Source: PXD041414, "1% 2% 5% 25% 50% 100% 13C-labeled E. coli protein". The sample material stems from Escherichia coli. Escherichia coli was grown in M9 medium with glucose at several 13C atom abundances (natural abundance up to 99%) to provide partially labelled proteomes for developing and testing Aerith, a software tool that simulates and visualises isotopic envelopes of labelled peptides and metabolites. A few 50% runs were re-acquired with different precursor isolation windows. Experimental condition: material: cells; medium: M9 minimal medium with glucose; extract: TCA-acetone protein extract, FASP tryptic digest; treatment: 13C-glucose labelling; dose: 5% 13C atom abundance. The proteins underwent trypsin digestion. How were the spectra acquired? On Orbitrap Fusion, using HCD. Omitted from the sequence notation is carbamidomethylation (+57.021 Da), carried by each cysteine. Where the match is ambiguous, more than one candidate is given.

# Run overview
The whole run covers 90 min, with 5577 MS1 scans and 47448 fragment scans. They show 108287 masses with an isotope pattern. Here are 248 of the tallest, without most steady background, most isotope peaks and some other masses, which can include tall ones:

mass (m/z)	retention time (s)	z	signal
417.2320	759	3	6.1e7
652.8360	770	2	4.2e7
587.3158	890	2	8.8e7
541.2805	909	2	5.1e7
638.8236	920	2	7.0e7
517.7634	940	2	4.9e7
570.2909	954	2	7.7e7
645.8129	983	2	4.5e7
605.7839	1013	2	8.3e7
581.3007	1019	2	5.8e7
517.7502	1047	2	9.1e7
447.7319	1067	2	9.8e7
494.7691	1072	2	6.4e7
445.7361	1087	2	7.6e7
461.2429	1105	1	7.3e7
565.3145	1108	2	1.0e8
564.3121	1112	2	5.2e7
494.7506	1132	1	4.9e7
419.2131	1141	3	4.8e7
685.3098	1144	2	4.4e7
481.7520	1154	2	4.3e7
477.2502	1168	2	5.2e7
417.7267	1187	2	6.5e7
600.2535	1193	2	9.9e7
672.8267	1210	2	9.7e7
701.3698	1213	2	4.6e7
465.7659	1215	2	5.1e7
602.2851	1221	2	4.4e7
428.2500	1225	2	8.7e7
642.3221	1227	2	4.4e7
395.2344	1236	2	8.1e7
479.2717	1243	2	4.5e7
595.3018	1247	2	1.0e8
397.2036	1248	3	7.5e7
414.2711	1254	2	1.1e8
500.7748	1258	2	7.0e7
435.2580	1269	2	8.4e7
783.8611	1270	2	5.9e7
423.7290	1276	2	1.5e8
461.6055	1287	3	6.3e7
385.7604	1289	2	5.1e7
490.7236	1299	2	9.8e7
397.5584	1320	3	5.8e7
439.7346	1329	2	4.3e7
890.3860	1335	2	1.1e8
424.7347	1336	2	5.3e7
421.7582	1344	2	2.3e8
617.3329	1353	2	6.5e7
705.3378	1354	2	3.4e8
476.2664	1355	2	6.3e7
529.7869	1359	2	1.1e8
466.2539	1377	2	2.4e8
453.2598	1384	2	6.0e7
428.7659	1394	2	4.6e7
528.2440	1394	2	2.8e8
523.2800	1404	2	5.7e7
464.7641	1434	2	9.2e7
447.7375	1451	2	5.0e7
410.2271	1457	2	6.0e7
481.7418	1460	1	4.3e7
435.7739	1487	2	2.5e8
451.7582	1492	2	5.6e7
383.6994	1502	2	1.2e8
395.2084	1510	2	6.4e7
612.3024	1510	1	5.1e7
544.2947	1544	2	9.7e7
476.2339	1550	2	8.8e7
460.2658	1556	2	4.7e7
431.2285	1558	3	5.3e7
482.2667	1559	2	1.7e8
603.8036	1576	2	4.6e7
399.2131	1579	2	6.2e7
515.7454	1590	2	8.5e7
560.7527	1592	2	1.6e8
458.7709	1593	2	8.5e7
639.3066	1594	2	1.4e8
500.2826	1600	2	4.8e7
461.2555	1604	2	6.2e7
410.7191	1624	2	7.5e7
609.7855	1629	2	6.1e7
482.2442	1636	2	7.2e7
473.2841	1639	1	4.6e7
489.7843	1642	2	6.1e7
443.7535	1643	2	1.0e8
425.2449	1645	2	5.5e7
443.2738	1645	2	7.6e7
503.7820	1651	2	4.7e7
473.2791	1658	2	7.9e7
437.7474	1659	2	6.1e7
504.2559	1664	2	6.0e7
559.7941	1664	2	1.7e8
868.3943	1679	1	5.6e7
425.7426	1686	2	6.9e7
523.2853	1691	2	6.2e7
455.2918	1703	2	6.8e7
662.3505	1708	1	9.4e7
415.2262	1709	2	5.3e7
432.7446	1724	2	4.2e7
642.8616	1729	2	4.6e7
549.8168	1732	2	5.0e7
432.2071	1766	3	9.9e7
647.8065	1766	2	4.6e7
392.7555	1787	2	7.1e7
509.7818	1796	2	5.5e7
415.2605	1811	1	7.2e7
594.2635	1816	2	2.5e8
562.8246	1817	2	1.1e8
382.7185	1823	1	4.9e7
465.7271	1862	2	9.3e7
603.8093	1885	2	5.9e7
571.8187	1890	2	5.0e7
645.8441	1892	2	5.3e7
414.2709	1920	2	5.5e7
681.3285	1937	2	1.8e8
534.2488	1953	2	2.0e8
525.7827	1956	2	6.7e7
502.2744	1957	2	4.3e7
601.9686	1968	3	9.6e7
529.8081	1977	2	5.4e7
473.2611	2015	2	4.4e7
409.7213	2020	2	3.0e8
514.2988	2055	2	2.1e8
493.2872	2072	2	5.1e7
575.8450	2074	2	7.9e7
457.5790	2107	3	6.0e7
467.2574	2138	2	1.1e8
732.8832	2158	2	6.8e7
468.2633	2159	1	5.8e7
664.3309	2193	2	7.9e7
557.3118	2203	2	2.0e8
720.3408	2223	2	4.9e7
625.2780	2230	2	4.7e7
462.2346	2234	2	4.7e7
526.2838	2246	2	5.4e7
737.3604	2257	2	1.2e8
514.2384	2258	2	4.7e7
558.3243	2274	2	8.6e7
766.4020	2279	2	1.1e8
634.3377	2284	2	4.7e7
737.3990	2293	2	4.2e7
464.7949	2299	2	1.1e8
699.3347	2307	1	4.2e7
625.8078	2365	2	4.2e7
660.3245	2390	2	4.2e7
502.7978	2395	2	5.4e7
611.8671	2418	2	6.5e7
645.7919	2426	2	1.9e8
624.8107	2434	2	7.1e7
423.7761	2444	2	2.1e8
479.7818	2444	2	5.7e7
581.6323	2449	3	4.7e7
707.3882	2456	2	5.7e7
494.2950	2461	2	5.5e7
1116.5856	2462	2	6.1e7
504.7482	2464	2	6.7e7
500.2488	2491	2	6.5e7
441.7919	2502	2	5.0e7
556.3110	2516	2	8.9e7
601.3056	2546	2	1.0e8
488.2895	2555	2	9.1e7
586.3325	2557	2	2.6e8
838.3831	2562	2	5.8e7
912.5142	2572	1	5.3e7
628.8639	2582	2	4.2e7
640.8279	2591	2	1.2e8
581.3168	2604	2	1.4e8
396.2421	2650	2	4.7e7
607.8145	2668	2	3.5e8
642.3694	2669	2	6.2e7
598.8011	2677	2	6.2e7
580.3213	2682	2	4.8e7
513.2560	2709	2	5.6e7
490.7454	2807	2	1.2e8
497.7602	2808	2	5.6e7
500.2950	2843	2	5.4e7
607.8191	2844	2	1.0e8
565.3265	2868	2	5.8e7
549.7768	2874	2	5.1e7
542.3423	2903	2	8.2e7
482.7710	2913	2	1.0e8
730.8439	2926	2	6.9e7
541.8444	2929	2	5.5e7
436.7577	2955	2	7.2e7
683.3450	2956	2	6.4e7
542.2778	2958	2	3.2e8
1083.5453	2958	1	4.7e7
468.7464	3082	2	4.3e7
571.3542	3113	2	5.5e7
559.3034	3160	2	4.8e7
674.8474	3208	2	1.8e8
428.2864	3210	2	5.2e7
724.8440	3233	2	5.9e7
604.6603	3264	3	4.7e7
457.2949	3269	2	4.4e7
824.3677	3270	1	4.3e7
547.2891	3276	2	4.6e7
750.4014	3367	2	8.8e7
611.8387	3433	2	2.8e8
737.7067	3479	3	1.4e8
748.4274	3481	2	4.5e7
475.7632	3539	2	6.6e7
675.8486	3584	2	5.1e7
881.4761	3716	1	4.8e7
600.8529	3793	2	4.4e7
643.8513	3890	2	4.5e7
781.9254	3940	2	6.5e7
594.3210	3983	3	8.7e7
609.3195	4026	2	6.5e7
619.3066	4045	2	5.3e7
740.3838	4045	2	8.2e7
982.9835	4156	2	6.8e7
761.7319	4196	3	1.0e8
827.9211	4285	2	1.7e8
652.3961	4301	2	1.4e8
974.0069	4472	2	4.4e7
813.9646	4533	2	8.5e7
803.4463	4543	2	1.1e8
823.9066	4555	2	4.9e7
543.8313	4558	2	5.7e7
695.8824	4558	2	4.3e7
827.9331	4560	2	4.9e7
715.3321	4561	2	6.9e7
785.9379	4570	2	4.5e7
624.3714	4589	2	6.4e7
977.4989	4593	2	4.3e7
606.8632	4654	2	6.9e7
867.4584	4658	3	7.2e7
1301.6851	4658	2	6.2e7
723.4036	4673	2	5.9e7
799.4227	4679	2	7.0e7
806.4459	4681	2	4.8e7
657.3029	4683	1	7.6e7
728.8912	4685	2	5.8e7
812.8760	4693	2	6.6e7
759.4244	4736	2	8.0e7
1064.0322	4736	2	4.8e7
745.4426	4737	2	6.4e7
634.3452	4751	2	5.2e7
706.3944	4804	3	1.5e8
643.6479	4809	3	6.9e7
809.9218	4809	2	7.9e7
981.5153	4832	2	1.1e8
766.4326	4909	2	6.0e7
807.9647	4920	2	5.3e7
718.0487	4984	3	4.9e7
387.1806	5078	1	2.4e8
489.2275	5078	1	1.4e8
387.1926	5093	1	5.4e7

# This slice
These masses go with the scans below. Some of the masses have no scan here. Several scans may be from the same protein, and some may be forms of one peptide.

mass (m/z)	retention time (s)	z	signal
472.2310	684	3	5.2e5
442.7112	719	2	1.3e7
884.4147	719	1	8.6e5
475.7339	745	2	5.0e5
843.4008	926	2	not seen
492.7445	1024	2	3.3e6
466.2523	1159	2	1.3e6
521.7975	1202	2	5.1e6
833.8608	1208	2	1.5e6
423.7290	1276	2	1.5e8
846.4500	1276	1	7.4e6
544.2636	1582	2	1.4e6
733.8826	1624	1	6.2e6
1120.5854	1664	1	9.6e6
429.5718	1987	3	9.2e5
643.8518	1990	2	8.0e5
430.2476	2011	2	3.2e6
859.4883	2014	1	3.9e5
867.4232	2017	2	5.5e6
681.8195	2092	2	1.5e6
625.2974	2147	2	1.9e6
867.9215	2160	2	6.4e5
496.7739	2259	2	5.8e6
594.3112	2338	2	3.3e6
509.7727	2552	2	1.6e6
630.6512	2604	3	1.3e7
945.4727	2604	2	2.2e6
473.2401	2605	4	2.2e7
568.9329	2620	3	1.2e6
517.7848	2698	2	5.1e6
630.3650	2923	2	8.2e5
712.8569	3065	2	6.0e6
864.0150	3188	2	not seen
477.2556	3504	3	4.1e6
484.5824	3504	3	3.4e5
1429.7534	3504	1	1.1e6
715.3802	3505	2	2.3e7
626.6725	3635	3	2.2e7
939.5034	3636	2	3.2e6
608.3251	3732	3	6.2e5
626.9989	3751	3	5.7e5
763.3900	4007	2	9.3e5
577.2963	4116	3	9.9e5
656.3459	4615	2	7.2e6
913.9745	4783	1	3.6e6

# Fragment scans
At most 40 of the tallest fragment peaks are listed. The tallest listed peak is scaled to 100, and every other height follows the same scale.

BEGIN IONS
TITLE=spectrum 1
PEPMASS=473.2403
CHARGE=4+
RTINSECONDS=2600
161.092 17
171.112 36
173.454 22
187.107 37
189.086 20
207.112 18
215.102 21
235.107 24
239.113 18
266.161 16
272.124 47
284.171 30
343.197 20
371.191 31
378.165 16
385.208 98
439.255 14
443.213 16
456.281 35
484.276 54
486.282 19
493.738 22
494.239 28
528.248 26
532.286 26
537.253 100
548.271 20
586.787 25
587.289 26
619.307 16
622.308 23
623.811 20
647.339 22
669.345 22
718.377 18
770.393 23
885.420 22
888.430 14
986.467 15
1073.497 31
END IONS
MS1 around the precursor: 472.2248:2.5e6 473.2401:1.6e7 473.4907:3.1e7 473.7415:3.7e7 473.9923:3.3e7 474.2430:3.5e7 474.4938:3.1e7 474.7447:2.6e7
Proposed peptides:
  LGVDVYAVSTDTHFTHK (confidence 99%)
What each peak is:
int ST-28	161.092
b2	171.112
int VS	187.107
int ST	189.086
int YA-28	207.112
int VD	215.102
int YA	235.107
int TH	239.113
y2-18	266.161
int GVD	272.124
y2	284.171
int GVDV	371.191
int DVY	378.165
b4	385.208
y7^2	443.213
a5	456.281
b5	484.276
y8^2	493.738
y9-18^2	528.248
y4	532.286
y9^2	537.253
y10^2	586.787
y10^2 iso1	587.289
y11^2	622.308
b6	647.339
y5	669.345
b7	718.377
y6	770.393
y7	885.420
y8	986.467
y9	1073.497

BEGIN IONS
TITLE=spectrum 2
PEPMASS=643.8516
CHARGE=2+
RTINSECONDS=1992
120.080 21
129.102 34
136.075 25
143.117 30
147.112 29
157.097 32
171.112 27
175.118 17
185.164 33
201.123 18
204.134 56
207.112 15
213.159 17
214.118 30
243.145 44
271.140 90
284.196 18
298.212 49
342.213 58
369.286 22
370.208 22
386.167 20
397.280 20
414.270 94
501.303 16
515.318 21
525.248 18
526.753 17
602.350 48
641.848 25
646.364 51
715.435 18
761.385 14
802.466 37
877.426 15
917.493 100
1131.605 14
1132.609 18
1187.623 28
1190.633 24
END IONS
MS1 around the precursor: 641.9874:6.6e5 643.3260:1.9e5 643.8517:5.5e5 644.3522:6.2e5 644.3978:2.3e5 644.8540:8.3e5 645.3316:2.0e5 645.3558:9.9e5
Proposed peptides:
  VGGGVDSLSTPIGK (confidence 99%)
What each peak is:
a2	129.102
int IG-28	143.117
y1	147.112
b2	157.097
int IG	171.112
int SL	201.123
y2	204.134
b3	214.118
a4	243.145
b4	271.140
a5	342.213
b5	370.208
y4	414.270
y5	515.318
y6	602.350
y7	715.435
y8	802.466
y9	917.493
y13	1187.623

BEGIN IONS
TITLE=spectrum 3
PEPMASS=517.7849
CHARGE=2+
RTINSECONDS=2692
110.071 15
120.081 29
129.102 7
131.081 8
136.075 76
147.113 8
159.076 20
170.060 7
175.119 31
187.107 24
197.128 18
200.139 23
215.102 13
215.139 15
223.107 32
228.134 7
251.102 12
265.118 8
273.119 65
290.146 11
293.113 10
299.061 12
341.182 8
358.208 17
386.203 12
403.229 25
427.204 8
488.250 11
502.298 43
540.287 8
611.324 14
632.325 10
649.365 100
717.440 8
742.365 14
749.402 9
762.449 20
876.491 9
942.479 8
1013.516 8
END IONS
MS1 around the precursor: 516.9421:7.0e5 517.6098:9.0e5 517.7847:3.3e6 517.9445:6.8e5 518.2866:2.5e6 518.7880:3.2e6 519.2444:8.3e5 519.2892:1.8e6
Proposed peptides:
  TGNIFVLDR (confidence 99%)
What each peak is:
imm. F	120.081
a2	131.081
b2	159.076
y1	175.119
int NI-28	200.139
int NI	228.134
b3	273.119
y2	290.146
a4	358.208
b4	386.203
y3	403.229
y4	502.298
y5	649.365
y6	762.449
y7	876.491

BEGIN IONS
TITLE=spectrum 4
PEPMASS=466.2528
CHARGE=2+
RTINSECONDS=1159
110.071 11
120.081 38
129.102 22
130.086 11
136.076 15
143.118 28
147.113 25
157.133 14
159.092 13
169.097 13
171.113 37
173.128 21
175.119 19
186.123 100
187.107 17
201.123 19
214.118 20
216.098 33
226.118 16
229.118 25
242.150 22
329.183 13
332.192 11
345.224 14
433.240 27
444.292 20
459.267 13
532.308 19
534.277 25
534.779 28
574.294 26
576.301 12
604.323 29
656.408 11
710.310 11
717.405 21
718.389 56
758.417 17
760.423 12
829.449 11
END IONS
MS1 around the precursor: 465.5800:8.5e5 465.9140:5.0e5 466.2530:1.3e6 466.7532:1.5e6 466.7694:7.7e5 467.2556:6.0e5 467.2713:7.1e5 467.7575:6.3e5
Proposed peptides:
  NVWVTGAGK (confidence 99%)
What each peak is:
y1-18	129.102
y1-17	130.086
y1	147.113
imm. W	159.092
a2	186.123
y2-17	187.107
b2	214.118
y4	332.192
y5	433.240
y6	532.308
y7	718.389
Probably co-isolated: TNLCVAVR/2 at m/z 466.75, with y1 175.119, b2 216.098, b3 329.183, y3 345.224, y4 444.292, y5 604.323, y6 717.405

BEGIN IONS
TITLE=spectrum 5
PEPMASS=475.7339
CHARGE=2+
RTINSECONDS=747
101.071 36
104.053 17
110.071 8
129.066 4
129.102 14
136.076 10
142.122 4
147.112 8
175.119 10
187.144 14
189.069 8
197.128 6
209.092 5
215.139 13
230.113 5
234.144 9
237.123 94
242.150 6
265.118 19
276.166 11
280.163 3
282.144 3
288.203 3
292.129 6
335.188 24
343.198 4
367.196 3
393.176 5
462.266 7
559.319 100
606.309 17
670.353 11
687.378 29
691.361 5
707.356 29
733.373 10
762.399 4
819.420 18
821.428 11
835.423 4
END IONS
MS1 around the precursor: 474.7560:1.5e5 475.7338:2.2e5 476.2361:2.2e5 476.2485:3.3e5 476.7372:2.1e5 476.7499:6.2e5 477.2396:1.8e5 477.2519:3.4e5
Proposed peptides:
  MGATDQLSK (confidence 90%)
What each peak is:
imm. Q	101.071
imm. M	104.053
y1-18	129.102
y1	147.112
b2	189.069
y2	234.144
y6	691.361
y7	762.399
y8	819.420
Probably co-isolated: TYQPSVTR/2 at m/z 476.25, with y1 175.119, b2 265.118, y2 276.166, b3 393.176, y4 462.266, y5 559.319, y6 687.378

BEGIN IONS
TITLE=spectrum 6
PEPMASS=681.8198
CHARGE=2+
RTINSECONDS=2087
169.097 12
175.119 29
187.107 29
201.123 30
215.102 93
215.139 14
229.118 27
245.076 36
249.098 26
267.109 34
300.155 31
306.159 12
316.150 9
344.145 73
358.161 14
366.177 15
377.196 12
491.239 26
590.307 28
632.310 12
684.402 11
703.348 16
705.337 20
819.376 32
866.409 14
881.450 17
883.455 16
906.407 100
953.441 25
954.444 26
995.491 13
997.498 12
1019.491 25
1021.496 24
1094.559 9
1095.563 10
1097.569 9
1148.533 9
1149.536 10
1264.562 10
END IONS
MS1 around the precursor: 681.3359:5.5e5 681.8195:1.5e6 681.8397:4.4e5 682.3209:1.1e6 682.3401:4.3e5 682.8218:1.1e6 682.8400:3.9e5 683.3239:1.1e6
Proposed peptides:
  VDQ[Deamidated]LSNDVNAMR (confidence 99%)
What each peak is:
y1	175.119
a2	187.107
int LS	201.123
b2	215.102
int DQ[Deamidated]	245.076
y2	306.159
a3	316.150
b3	344.145
int DQ[Deamidated]L	358.161
y3	377.196
y4	491.239
y5	590.307
y6	705.337
y7	819.376
y8	906.407
y9	1019.491
y10	1148.533
y10 iso1	1149.536

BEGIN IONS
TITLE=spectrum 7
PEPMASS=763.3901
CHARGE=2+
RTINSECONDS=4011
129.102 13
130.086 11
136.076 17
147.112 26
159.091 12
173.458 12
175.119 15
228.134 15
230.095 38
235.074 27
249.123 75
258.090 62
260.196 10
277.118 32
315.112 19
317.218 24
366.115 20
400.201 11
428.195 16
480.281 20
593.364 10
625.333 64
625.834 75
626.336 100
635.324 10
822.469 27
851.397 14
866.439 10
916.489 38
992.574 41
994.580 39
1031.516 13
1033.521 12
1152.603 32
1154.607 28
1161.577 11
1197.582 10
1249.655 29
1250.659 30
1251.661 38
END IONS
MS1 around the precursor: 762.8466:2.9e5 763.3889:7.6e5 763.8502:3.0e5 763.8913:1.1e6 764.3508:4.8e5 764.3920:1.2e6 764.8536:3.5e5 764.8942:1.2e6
Proposed peptides:
  FEPCGLTQLYGLK (confidence 99%)
What each peak is:
y1-18	129.102
y1-17	130.086
imm. Y	136.076
y1	147.112
a2	249.123
y2	260.196
b2	277.118
int PCG	315.112
y3	317.218
int PCGL	428.195
y4	480.281
y5	593.364
y11^2	625.333
y11^2 iso1	625.834
y11^2 iso2	626.336
y7	822.469
y9	992.574
y10	1152.603
y11	1249.655
y11 iso1	1250.659
y11 iso2	1251.661

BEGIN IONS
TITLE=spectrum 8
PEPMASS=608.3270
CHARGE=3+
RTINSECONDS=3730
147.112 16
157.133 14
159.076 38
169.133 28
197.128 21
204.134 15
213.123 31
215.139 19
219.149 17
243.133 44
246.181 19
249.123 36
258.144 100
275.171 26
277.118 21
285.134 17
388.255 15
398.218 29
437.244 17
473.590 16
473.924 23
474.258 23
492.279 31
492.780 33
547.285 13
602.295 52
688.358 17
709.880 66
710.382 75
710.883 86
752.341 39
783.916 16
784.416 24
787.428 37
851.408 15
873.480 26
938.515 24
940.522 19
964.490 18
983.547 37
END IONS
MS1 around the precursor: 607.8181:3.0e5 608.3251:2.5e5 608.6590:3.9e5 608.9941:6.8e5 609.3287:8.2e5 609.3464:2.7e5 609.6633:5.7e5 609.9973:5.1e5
Proposed peptides:
  SAVFPGGQGGPLMHVIAGK (confidence 90%)
What each peak is:
y1	147.112
b2	159.076
y2	204.134
b3	258.144
y3	275.171
y4	388.255
y15^2	709.880
y15^2 iso1	710.382
y15^2 iso2	710.883

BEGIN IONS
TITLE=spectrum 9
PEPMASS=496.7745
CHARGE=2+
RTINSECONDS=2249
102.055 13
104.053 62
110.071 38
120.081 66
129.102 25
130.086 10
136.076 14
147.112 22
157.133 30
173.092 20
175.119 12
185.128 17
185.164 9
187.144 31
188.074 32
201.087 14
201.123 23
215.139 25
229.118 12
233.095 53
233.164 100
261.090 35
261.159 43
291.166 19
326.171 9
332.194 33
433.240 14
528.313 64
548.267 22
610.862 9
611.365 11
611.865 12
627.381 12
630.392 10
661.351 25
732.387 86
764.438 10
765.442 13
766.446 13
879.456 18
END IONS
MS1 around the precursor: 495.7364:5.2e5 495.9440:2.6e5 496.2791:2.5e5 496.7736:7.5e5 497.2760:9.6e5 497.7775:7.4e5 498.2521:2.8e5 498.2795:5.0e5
Proposed peptides:
  LFALDAASGK (confidence 99%)
What each peak is:
imm. F	120.081
y1-18	129.102
y1-17	130.086
y1	147.112
int AL-28	157.133
int AL	185.128
int LD-28	201.123
int LD	229.118
a2	233.164
b2	261.159
y3	291.166
b3	332.194
y5	433.240
y6	548.267
y7	661.351
y8	732.387
y9	879.456

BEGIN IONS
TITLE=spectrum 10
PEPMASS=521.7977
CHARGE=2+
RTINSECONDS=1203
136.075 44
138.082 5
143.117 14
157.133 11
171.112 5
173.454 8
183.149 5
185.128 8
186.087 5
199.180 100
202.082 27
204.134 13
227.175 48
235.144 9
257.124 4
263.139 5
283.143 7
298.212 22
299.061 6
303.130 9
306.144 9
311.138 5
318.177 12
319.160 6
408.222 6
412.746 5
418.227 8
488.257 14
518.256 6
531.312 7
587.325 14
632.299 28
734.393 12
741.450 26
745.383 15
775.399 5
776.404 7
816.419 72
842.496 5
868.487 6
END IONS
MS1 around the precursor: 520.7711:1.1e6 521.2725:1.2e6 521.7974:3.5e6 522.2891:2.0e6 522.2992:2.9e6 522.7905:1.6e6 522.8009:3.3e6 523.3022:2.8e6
Proposed peptides:
  LIAINAENGK (confidence 99%)
What each peak is:
int IA-28	157.133
int IA	185.128
int NA	186.087
a2	199.180
y2	204.134
b2	227.175
b3	298.212
y3	318.177
y5	518.256
y6	632.299
y7	745.383
y8	816.419
Probably co-isolated: SNTPILVDGK/2 at m/z 522.29, with b2 202.082, b3 303.130, y3 319.160, y4 418.227, y5 531.312, y7 741.450, y8 842.496

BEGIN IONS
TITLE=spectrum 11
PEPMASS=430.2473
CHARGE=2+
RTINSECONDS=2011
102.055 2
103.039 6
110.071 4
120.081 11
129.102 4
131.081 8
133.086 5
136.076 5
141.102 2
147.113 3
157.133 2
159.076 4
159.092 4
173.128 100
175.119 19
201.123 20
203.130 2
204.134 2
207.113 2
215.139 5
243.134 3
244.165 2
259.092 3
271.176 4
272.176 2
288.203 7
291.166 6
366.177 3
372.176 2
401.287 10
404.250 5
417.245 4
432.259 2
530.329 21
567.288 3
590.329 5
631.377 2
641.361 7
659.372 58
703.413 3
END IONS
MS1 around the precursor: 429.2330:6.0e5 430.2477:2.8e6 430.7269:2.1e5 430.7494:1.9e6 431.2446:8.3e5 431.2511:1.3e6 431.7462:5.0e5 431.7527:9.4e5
Proposed peptides:
  SLEEIIR (confidence 99%)
What each peak is:
imm. E	102.055
a2	173.128
y1	175.119
b2	201.123
int LE-28	215.139
int LE	243.134
int EE	259.092
y2-17	271.176
y2	288.203
int LEE	372.176
y3	401.287
y4	530.329
y5-18	641.361
y5	659.372
Probably co-isolated: SALWLSGK/2 at m/z 431.24, with y1 147.113, b2 159.076, y2 204.134, y3 291.166, y4 404.250, y5 590.329, y6 703.413

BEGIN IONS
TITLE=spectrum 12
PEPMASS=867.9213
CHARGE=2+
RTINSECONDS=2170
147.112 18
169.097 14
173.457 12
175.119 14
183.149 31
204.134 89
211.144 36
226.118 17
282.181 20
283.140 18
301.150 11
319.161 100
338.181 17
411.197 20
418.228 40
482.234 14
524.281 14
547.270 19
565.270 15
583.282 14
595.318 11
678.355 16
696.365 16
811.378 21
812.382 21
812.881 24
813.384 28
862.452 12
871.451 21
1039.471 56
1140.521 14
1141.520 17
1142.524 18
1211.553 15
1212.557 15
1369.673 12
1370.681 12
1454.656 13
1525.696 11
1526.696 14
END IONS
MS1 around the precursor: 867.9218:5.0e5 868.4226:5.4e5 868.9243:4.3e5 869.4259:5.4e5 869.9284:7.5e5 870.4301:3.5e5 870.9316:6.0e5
Proposed peptides:
  LPAGGQATPMTYEVN[Deamidated]GK (confidence 99%)
What each peak is:
y1	147.112
int PA	169.097
a2	183.149
y2	204.134
b2	211.144
int PAG	226.118
b3	282.181
int PAGG	283.140
y3-18	301.150
y3	319.161
int PAGGQ	411.197
y4	418.228
int PAGGQA	482.234
b6	524.281
y5	547.270
b7	595.318
b8-18	678.355
b8	696.365
y7	811.378
y7 iso1	812.382
y9	1039.471
y10	1140.521
y10 iso1	1141.520
y10 iso2	1142.524
y11	1211.553
y11 iso1	1212.557

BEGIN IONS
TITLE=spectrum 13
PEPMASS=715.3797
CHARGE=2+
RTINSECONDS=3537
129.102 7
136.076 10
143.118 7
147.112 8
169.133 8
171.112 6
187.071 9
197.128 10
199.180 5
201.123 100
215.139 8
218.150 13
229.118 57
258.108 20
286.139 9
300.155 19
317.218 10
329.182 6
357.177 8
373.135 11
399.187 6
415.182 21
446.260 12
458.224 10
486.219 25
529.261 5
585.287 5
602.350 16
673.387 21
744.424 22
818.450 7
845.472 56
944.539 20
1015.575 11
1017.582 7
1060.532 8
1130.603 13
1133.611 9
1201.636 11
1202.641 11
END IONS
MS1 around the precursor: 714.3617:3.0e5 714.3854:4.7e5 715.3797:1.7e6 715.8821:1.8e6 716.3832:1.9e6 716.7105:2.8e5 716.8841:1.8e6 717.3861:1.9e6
Proposed peptides:
  DIADAVTAAGVEVAK (confidence 99%)
What each peak is:
y1-18	129.102
int AV-28	143.118
y1	147.112
int AV	171.112
int AD	187.071
a2	201.123
y2	218.150
b2	229.118
int ADA	258.108
int DAV	286.139
b3	300.155
y3	317.218
int ADAV	357.177
b4	415.182
y4	446.260
a5	458.224
b5	486.219
b6	585.287
y6	602.350
y7	673.387
y8	744.424
y9	845.472
y10	944.539
y11	1015.575
y12	1130.603
y13	1201.636
y13 iso1	1202.641

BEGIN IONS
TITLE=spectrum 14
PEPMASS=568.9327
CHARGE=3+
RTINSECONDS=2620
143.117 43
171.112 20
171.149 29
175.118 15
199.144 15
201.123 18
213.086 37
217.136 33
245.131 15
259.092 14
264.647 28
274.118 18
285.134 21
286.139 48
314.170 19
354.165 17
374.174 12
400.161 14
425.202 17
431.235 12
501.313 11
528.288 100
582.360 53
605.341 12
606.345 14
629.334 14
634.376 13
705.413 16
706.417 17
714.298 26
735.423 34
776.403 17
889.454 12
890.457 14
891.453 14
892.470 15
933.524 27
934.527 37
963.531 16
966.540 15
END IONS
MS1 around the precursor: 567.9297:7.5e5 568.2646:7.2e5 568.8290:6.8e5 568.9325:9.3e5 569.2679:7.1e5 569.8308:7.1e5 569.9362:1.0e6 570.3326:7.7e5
Proposed peptides: unassigned

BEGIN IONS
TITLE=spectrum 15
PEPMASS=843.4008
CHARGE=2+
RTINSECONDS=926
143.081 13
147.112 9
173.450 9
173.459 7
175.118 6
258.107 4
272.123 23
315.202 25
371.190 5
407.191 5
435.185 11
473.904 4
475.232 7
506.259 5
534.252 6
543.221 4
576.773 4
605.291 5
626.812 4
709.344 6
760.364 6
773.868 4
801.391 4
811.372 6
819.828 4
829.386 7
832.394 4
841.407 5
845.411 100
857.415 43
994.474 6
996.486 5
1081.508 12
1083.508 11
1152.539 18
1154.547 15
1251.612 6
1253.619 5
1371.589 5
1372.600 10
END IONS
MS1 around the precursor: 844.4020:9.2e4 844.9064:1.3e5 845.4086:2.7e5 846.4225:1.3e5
Proposed peptides:
  AAQ[Deamidated]YVASHPGEVCPAK (confidence 99%)
What each peak is:
b2	143.081
y1	147.112
b3	272.123
y3	315.202
a4	407.191
b4	435.185
y4	475.232
a5	506.259
b5	534.252
int PGEVC	543.221
y11^2	576.773
b6	605.291
y7	760.364
a8	801.391
b8-18	811.372
b8	829.386
y8	857.415
y9	994.474
y10	1081.508
y11	1152.539
y12	1251.612
b13	1371.589

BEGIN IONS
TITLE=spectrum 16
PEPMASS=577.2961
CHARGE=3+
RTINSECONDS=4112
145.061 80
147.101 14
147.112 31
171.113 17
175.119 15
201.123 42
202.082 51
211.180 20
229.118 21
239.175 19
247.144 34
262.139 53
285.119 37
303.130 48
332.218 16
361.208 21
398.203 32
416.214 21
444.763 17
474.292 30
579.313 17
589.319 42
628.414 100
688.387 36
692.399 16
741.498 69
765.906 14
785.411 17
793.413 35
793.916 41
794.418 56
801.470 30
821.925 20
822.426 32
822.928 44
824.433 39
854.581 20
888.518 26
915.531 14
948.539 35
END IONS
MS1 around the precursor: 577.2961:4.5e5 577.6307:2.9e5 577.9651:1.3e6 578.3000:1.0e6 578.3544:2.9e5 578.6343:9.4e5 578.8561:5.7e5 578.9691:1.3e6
Proposed peptides:
  SGGTDNHLFLVDLVDK (confidence 99%)
What each peak is:
b2	145.061
y1	147.112
int DL-28	201.123
b3	202.082
int DL	229.118
y2	262.139
b4-18	285.119
b4	303.130
y3	361.208
y4	474.292
y5	589.319
y6	688.387
y14^2	793.413
y14^2 iso1	793.916
y14^2 iso2	794.418
y7	801.470
y15^2	821.925
y15^2 iso1	822.426
y15^2 iso2	822.928
y8	948.539

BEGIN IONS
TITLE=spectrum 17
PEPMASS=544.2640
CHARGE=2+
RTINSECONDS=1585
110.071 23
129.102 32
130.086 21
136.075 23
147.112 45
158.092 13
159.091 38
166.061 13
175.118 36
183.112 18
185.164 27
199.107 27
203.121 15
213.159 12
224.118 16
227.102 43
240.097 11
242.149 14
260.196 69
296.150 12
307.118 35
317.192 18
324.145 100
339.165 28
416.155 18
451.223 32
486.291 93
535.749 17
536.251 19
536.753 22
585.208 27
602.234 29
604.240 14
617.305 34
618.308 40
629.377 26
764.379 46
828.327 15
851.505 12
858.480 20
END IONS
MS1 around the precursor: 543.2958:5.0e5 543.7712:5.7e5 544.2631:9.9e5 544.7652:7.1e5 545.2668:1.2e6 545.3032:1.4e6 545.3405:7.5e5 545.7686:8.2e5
Proposed peptides:
  WHYDPELK (confidence 99%)
What each peak is:
imm. H	110.071
y1-18	129.102
y1-17	130.086
imm. Y	136.075
y1	147.112
imm. W	159.091
int PE-28	199.107
int PE	227.102
y2	260.196
a2	296.150
b2	324.145
int HYD	416.155
y7^2	451.223
y4	486.291
p-17^2	535.749
p-17^2 iso1	536.251
p-17^2 iso2	536.753
b4	602.234
y6	764.379
b6	828.327

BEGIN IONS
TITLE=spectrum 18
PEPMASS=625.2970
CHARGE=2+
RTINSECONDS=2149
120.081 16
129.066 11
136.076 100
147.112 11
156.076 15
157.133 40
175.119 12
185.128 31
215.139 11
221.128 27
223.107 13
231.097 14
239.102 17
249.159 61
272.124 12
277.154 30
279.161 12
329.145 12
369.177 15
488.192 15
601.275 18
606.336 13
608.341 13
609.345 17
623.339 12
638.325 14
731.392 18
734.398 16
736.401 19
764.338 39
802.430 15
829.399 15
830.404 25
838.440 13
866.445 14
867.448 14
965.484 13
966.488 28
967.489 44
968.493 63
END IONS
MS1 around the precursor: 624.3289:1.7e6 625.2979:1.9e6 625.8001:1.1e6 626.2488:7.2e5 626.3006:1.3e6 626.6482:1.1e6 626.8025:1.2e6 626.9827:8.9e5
Proposed peptides:
  VGDTLYLCTAH (confidence 90%)
What each peak is:
imm. Y	136.076
y1	156.076
b3	272.124
y4	488.192
y5	601.275
y6	764.338

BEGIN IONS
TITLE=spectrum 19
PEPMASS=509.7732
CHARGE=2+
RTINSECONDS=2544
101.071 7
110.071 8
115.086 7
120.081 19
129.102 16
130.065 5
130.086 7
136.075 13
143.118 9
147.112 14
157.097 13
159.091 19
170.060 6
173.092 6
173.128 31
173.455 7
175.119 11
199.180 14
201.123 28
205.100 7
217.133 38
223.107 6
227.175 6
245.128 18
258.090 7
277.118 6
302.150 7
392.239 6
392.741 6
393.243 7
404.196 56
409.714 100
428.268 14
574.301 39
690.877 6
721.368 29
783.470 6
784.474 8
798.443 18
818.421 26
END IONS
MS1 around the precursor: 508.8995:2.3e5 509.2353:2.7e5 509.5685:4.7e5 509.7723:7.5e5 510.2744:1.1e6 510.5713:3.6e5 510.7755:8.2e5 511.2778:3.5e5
Proposed peptides:
  LSPFGLPCK (confidence 99%)
What each peak is:
imm. F	120.081
y1-18	129.102
y1-17	130.086
y1	147.112
a2	173.128
b2	201.123
int PF-28	217.133
int PF	245.128
int PC	258.090
int PFG	302.150
y3	404.196
y7^2	409.714
y5	574.301
y6	721.368
y7	818.421

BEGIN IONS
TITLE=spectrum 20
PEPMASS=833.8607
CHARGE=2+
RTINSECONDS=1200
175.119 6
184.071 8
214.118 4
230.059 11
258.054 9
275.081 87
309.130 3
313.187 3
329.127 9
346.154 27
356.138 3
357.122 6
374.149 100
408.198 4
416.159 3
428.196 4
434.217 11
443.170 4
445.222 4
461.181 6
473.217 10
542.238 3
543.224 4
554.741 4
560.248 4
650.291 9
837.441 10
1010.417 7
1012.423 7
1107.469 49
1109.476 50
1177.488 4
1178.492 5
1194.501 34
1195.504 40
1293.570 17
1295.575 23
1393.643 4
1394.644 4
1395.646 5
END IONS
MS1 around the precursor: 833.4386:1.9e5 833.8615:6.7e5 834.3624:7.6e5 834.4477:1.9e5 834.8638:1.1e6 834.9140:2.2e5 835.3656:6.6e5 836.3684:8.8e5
Proposed peptides:
  CNVVSPGSTDTDMQR (confidence 99%)
What each peak is:
y1	175.119
int NV	214.118
b2-17	258.054
b2	275.081
int NVV	313.187
a3	346.154
b3-18	356.138
b3-17	357.122
b3	374.149
y3	434.217
a4	445.222
b4	473.217
b5-18	542.238
b5-17	543.224
b5	560.248
y5	650.291
y9	1010.417
y10	1107.469
y11	1194.501
y11 iso1	1195.504
y12	1293.570

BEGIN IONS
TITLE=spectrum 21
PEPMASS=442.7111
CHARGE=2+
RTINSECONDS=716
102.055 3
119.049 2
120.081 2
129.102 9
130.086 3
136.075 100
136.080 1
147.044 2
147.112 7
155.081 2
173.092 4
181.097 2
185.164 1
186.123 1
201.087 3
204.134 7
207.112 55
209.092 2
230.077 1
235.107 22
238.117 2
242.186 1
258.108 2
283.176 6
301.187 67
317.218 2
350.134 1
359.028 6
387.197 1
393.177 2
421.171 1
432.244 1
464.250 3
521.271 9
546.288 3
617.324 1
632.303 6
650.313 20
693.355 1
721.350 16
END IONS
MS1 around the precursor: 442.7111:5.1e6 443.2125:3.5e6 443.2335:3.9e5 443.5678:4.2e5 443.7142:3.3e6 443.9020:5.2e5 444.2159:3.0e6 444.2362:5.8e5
Proposed peptides:
  YAEGYPGK (confidence 99%)
What each peak is:
imm. E	102.055
y1-18	129.102
y1-17	130.086
imm. Y	136.075
y1	147.112
int PG	155.081
int AE-28	173.092
y2-18	186.123
int AE	201.087
y2	204.134
a2	207.112
b2	235.107
int AEG	258.108
y3-18	283.176
y3	301.187
int EGY	350.134
a4	393.177
b4	421.171
y4	464.250
y5	521.271
y6-18	632.303
y6	650.313
y7	721.350

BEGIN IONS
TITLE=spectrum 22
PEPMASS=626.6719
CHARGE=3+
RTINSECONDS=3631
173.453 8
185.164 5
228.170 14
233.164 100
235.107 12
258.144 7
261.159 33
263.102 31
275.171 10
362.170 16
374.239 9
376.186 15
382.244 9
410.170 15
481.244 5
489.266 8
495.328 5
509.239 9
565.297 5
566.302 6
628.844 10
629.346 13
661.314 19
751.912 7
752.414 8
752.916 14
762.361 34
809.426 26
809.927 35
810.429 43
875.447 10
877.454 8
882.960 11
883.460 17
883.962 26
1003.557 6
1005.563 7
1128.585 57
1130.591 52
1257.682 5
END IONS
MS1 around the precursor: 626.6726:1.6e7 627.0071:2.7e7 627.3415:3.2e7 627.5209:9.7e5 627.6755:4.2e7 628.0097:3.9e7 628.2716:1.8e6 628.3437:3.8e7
Proposed peptides:
  IFDFVKPGVITGDDVQK (confidence 99%)
What each peak is:
int VK	228.170
a2	233.164
int FD-28	235.107
y2-17	258.144
b2	261.159
int FD	263.102
y2	275.171
int DFV	362.170
y3	374.239
b3	376.186
int VKPG	382.244
int FDF	410.170
y4	489.266
int FDFV	509.239
y12^2	628.844
b12-17^2	629.346
y6	661.314
y14^2	751.912
y14^2 iso1	752.414
y14^2 iso2	752.916
y7	762.361
y15^2	809.426
y15^2 iso1	809.927
y15^2 iso2	810.429
y8	875.447
y16^2	882.960
y16^2 iso1	883.460
y16^2 iso2	883.962
b9	1003.557
y11	1128.585
b12-17	1257.682

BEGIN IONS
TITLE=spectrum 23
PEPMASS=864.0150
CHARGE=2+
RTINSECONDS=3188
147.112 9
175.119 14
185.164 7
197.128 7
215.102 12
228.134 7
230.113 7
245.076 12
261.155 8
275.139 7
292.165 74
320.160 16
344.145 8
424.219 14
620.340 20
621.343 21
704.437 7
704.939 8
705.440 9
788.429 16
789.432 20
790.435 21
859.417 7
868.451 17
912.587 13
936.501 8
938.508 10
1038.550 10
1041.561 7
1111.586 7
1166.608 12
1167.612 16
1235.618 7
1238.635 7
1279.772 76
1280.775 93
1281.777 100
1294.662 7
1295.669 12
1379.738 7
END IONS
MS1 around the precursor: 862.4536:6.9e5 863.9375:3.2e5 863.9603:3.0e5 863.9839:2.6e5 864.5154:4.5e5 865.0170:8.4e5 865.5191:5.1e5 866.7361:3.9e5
Proposed peptides:
  GVYKPGNVVLTPTILR (confidence 75%)
What each peak is:
y1	175.119
a3	292.165
b3	320.160
y13^2	704.437
y13^2 iso1	704.939
y13^2 iso2	705.440
y8	912.587
y12	1279.772
y12 iso1	1280.775
y12 iso2	1281.777

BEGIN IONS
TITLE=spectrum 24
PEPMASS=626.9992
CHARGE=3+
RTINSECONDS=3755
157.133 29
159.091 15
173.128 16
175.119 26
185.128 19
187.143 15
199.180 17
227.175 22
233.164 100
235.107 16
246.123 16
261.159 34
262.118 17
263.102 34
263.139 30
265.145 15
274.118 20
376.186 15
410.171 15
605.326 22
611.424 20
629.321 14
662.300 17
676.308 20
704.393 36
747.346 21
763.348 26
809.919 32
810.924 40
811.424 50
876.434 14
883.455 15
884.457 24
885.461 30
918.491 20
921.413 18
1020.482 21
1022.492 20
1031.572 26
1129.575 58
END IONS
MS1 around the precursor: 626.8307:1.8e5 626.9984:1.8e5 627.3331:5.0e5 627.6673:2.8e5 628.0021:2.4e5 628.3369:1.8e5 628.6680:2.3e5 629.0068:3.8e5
Compared with scan 22, the neutral mass is about 0.98 Da heavier. Recurring here: scan 22's b2 and b3. Moved by the same mass, divided by the ion's charge: that scan's y6 to 662.300, y7 to 763.348, y8 to 876.434, y11 to 1129.575, y15^2 to 809.919.
Proposed peptides:
  IFDFVKPGVITGDDVQ[Deamidated]K (confidence 85%)
What each peak is:
a2	233.164
b2	261.159
b3	376.186
int FDF	410.171
y6	662.300
y7	763.348
y15^2	809.919
y8	876.434
y16^2	883.455
y11	1129.575

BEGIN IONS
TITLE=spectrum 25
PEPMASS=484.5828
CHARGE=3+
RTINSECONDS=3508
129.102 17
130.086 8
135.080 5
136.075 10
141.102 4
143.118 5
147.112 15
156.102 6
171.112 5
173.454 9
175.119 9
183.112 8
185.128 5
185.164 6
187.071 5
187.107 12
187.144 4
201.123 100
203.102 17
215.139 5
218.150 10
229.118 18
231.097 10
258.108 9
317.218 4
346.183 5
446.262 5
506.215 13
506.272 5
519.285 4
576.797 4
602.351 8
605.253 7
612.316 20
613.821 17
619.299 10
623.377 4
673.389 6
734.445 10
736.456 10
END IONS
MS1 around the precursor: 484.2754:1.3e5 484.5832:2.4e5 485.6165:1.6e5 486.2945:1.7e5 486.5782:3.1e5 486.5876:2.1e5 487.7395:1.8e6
Relative to scan 13, this peptide measures about 21.98 Da heavier. Shared peaks include scan 13's b2, y1, y2, y3, y4, y6 and y7.
Proposed peptides:
  DIADAVTAAGVEVAK, carrying a sodium ion in place of a proton (+21.982 Da) at an undetermined site (confidence 90%)
What each peak is:
y1-18	129.102
y1-17	130.086
int AV-28	143.118
y1	147.112
int AV	171.112
int IA	185.128
a2	201.123
y2	218.150
b2	229.118
y3	317.218
y4	446.262
y12^2	576.797
y6	602.351
y13^2	612.316
y7	673.389

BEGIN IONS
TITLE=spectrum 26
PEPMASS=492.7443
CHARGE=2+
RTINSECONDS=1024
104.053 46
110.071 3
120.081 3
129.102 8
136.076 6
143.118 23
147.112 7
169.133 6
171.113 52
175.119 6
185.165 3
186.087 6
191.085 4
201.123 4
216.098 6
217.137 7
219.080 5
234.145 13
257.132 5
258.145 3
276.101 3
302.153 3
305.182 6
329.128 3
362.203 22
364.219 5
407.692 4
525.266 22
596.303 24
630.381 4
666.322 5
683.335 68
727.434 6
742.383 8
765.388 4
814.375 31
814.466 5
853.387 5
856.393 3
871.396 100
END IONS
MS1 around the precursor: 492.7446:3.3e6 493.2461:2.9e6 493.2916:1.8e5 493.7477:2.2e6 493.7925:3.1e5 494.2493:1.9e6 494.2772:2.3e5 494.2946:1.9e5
Proposed peptides:
  IGMSAYGASK (confidence 99%)
What each peak is:
imm. M	104.053
y1-18	129.102
imm. Y	136.076
a2	143.118
y1	147.112
b2	171.113
int MS-28	191.085
int GAS	216.098
int MS	219.080
y2	234.145
int GMS	276.101
b3	302.153
y3	305.182
y4	362.203
y8^2	407.692
y5	525.266
y6	596.303
y7	683.335
y8	814.375
y9-18	853.387
y9	871.396

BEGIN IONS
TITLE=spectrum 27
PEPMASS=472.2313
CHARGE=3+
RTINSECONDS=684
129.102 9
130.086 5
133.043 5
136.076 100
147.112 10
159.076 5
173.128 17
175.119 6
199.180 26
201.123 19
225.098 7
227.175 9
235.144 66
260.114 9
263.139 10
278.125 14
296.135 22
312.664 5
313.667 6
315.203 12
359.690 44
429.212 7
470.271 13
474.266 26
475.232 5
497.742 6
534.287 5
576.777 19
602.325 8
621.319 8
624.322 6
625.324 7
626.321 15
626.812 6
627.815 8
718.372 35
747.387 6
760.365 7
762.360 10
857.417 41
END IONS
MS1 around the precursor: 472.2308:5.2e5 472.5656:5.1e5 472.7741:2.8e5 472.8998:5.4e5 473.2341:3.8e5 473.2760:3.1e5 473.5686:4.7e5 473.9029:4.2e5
Relative to scan 15, the neutral mass is about 271.11 Da lighter. Recurring here: that scan's y1, y3, y4, y7, y8 and y11^2. Moved by the same mass: scan 15's b5 to 263.139 (b2 here).
Proposed peptides:
  YVASHPGEVCPAK (confidence 99%)
What each peak is:
y1-18	129.102
y1-17	130.086
imm. C(cam)	133.043
imm. Y	136.076
y1	147.112
int AS	159.076
y2-17	201.123
int SH	225.098
a2	235.144
b2	263.139
int ASH-18	278.125
int ASH	296.135
y3	315.203
y8^2	429.212
y4	475.232
y9^2	497.742
y11^2	576.777
y7	760.365
y8	857.417

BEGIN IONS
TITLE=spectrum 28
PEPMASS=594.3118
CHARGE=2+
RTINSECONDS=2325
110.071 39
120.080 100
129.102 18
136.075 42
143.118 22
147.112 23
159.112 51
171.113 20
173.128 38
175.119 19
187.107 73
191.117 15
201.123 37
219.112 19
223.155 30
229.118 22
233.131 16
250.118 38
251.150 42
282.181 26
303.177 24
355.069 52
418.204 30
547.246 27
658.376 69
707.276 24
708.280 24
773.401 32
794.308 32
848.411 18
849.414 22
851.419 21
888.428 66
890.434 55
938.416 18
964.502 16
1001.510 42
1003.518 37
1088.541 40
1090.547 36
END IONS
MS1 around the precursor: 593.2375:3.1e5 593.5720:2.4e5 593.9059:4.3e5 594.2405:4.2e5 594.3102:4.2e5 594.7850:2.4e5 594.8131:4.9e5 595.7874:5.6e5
Proposed peptides:
  VSLDDPEALTK (confidence 99%)
What each peak is:
y1-18	129.102
y1	147.112
a2	159.112
b2	187.107
b3-18	282.181
y6	658.376
y7	773.401
y8	888.428
y9	1001.510
y10	1088.541

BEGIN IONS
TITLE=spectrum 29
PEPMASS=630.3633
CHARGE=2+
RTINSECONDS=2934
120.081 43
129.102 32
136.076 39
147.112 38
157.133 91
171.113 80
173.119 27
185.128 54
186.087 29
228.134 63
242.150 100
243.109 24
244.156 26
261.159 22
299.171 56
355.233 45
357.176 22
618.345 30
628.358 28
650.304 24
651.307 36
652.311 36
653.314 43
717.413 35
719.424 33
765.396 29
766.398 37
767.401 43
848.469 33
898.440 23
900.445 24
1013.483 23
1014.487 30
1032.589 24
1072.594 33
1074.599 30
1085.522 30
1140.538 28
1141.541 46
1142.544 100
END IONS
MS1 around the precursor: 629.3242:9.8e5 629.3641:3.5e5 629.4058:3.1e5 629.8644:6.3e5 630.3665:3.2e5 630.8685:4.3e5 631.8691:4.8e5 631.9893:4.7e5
Proposed peptides:
  INALETVTIASK (confidence 90%)
What each peak is:
y1-18	129.102
y1	147.112
b2	228.134
b3	299.171
y7	719.424
y8	848.469
y10	1032.589

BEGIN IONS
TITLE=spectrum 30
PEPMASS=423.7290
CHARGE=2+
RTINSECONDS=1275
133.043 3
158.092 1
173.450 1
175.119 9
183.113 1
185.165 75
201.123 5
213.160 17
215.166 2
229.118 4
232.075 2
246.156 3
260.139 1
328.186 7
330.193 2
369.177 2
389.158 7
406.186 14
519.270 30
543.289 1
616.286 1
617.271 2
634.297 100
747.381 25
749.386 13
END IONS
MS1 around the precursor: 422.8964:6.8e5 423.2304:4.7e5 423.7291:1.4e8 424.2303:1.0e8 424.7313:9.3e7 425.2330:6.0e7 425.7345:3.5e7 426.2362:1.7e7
Proposed peptides:
  VLDICAR (confidence 99%)
What each peak is:
imm. C(cam)	133.043
y1-17	158.092
y1	175.119
a2	185.165
int LD-28	201.123
b2	213.160
int LD	229.118
int CA	232.075
y2	246.156
y4^2	260.139
b3	328.186
y3-17	389.158
y3	406.186
y4	519.270
y5-18	616.286
y5-17	617.271
y5	634.297
y6	747.381

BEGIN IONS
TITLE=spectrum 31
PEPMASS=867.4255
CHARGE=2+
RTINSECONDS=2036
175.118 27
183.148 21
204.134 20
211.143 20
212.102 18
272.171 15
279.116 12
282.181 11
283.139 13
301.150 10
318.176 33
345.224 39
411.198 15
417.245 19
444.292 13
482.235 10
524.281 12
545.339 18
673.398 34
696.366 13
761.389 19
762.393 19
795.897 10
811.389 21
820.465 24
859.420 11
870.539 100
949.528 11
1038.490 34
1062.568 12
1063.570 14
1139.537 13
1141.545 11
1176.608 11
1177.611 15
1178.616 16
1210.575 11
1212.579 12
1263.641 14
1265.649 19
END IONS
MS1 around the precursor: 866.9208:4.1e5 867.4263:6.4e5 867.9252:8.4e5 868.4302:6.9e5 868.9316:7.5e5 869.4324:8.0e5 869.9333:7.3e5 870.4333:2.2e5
Compared with scan 12, the neutral mass is about 0.99 Da lighter. Recurring here: scan 12's b2, b3, b6, b8 and y2. Moved by the same mass: scan 12's y3 to 318.176, y4 to 417.245, y9 to 1038.490, y10 to 1139.537, y11 to 1210.575.
Proposed peptides:
  LPAGGQATPMTYEVNGK (confidence 99%)
What each peak is:
a2	183.148
y2	204.134
b2	211.143
b3	282.181
int PAGG	283.139
y3-17	301.150
y3	318.176
int PAGGQ	411.198
y4	417.245
int PAGGQA	482.235
b6	524.281
b8	696.366
y9	1038.490
y10	1139.537
y11	1210.575

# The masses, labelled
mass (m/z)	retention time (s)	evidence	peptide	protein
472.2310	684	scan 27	YVASHPGEVCPAK	ahpC
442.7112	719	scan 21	YAEGYPGK	glyA
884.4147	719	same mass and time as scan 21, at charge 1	YAEGYPGK	glyA
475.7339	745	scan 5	MGATDQLSK	entA
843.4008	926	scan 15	AAQ[Deamidated]YVASHPGEVCPAK	ahpC
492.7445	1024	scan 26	IGMSAYGASK	entA
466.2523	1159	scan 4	NVWVTGAGK	entA
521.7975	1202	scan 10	LIAINAENGK	gcd
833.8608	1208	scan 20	CNVVSPGSTDTDMQR	entA
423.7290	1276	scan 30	VLDICAR	glyA
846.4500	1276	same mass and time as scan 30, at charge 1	VLDICAR	glyA
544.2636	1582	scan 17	WHYDPELK	gcd
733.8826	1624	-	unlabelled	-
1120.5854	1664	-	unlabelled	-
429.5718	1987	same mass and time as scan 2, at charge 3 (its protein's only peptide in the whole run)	VGGGVDSLSTPIGK	brnQ (rests on one peptide)
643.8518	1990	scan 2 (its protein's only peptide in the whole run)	VGGGVDSLSTPIGK	brnQ (rests on one peptide)
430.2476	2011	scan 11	SLEEIIR	sodB
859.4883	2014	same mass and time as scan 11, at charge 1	SLEEIIR	sodB
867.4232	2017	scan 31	LPAGGQATPMTYEVNGK	gcd
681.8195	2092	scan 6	VDQ[Deamidated]LSNDVNAMR	lpp
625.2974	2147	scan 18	VGDTLYLCTAH	gcd
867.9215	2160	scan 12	LPAGGQATPMTYEVN[Deamidated]GK	gcd
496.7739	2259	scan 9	LFALDAASGK	gcd
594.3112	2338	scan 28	VSLDDPEALTK	carB
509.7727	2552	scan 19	LSPFGLPCK	gcd
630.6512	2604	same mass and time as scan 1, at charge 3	LGVDVYAVSTDTHFTHK	ahpC
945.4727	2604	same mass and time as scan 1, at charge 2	LGVDVYAVSTDTHFTHK	ahpC
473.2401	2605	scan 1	LGVDVYAVSTDTHFTHK	ahpC
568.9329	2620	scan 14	unlabelled	-
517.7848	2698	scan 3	TGNIFVLDR	gcd
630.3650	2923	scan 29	INALETVTIASK	rplI
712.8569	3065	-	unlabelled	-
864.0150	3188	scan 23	GVYKPGNVVLTPTILR (uncertain)	fbaA, if the peptide is right
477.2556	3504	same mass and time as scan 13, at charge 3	DIADAVTAAGVEVAK	rplI
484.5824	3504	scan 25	DIADAVTAAGVEVAK with a sodium ion in place of a proton (+21.982 Da); the site is not settled	rplI
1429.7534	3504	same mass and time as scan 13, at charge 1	DIADAVTAAGVEVAK	rplI
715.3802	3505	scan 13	DIADAVTAAGVEVAK	rplI
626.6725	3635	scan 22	IFDFVKPGVITGDDVQK	fbaA
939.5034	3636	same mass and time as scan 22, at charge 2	IFDFVKPGVITGDDVQK	fbaA
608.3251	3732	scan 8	SAVFPGGQGGPLMHVIAGK	glyA
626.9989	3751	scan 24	IFDFVKPGVITGDDVQ[Deamidated]K	fbaA
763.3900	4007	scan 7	FEPCGLTQLYGLK	glgA
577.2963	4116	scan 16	SGGTDNHLFLVDLVDK	glyA
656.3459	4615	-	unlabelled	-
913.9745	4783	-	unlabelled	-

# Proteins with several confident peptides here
- Scans 1, 15 and 27: 3 peptides of Alkyl hydroperoxide reductase C (ahpC, P0AE10). These scans cover residues 64-80 and 154-169 of its 187 residues.
- Scans 3, 9, 10, 12, 17, 18, 19 and 31: 7 peptides of Quinoprotein glucose dehydrogenase (gcd, P15877). These scans cover residues 223-233, 236-245, 248-255, 299-308, 494-502, 657-665 and 749-765 of its 796 residues.
- Scans 4, 5, 20 and 26: 4 peptides of 2,3-dihydro-2,3-dihydroxybenzoate dehydrogenase (entA, P15047). These scans cover residues 7-15, 85-93, 139-148 and 169-183 of its 248 residues.
- Scans 8, 16, 21 and 30: 4 peptides of Serine hydroxymethyltransferase (glyA, Q8XA55). These scans cover residues 55-62, 254-272, 311-326 and 406-412 of its 417 residues.
- Scans 13, 25 and 29: 2 peptides of Large ribosomal subunit protein bL9 (rplI, P0A7R3). These scans cover residues 72-83 and 98-112 of its 149 residues.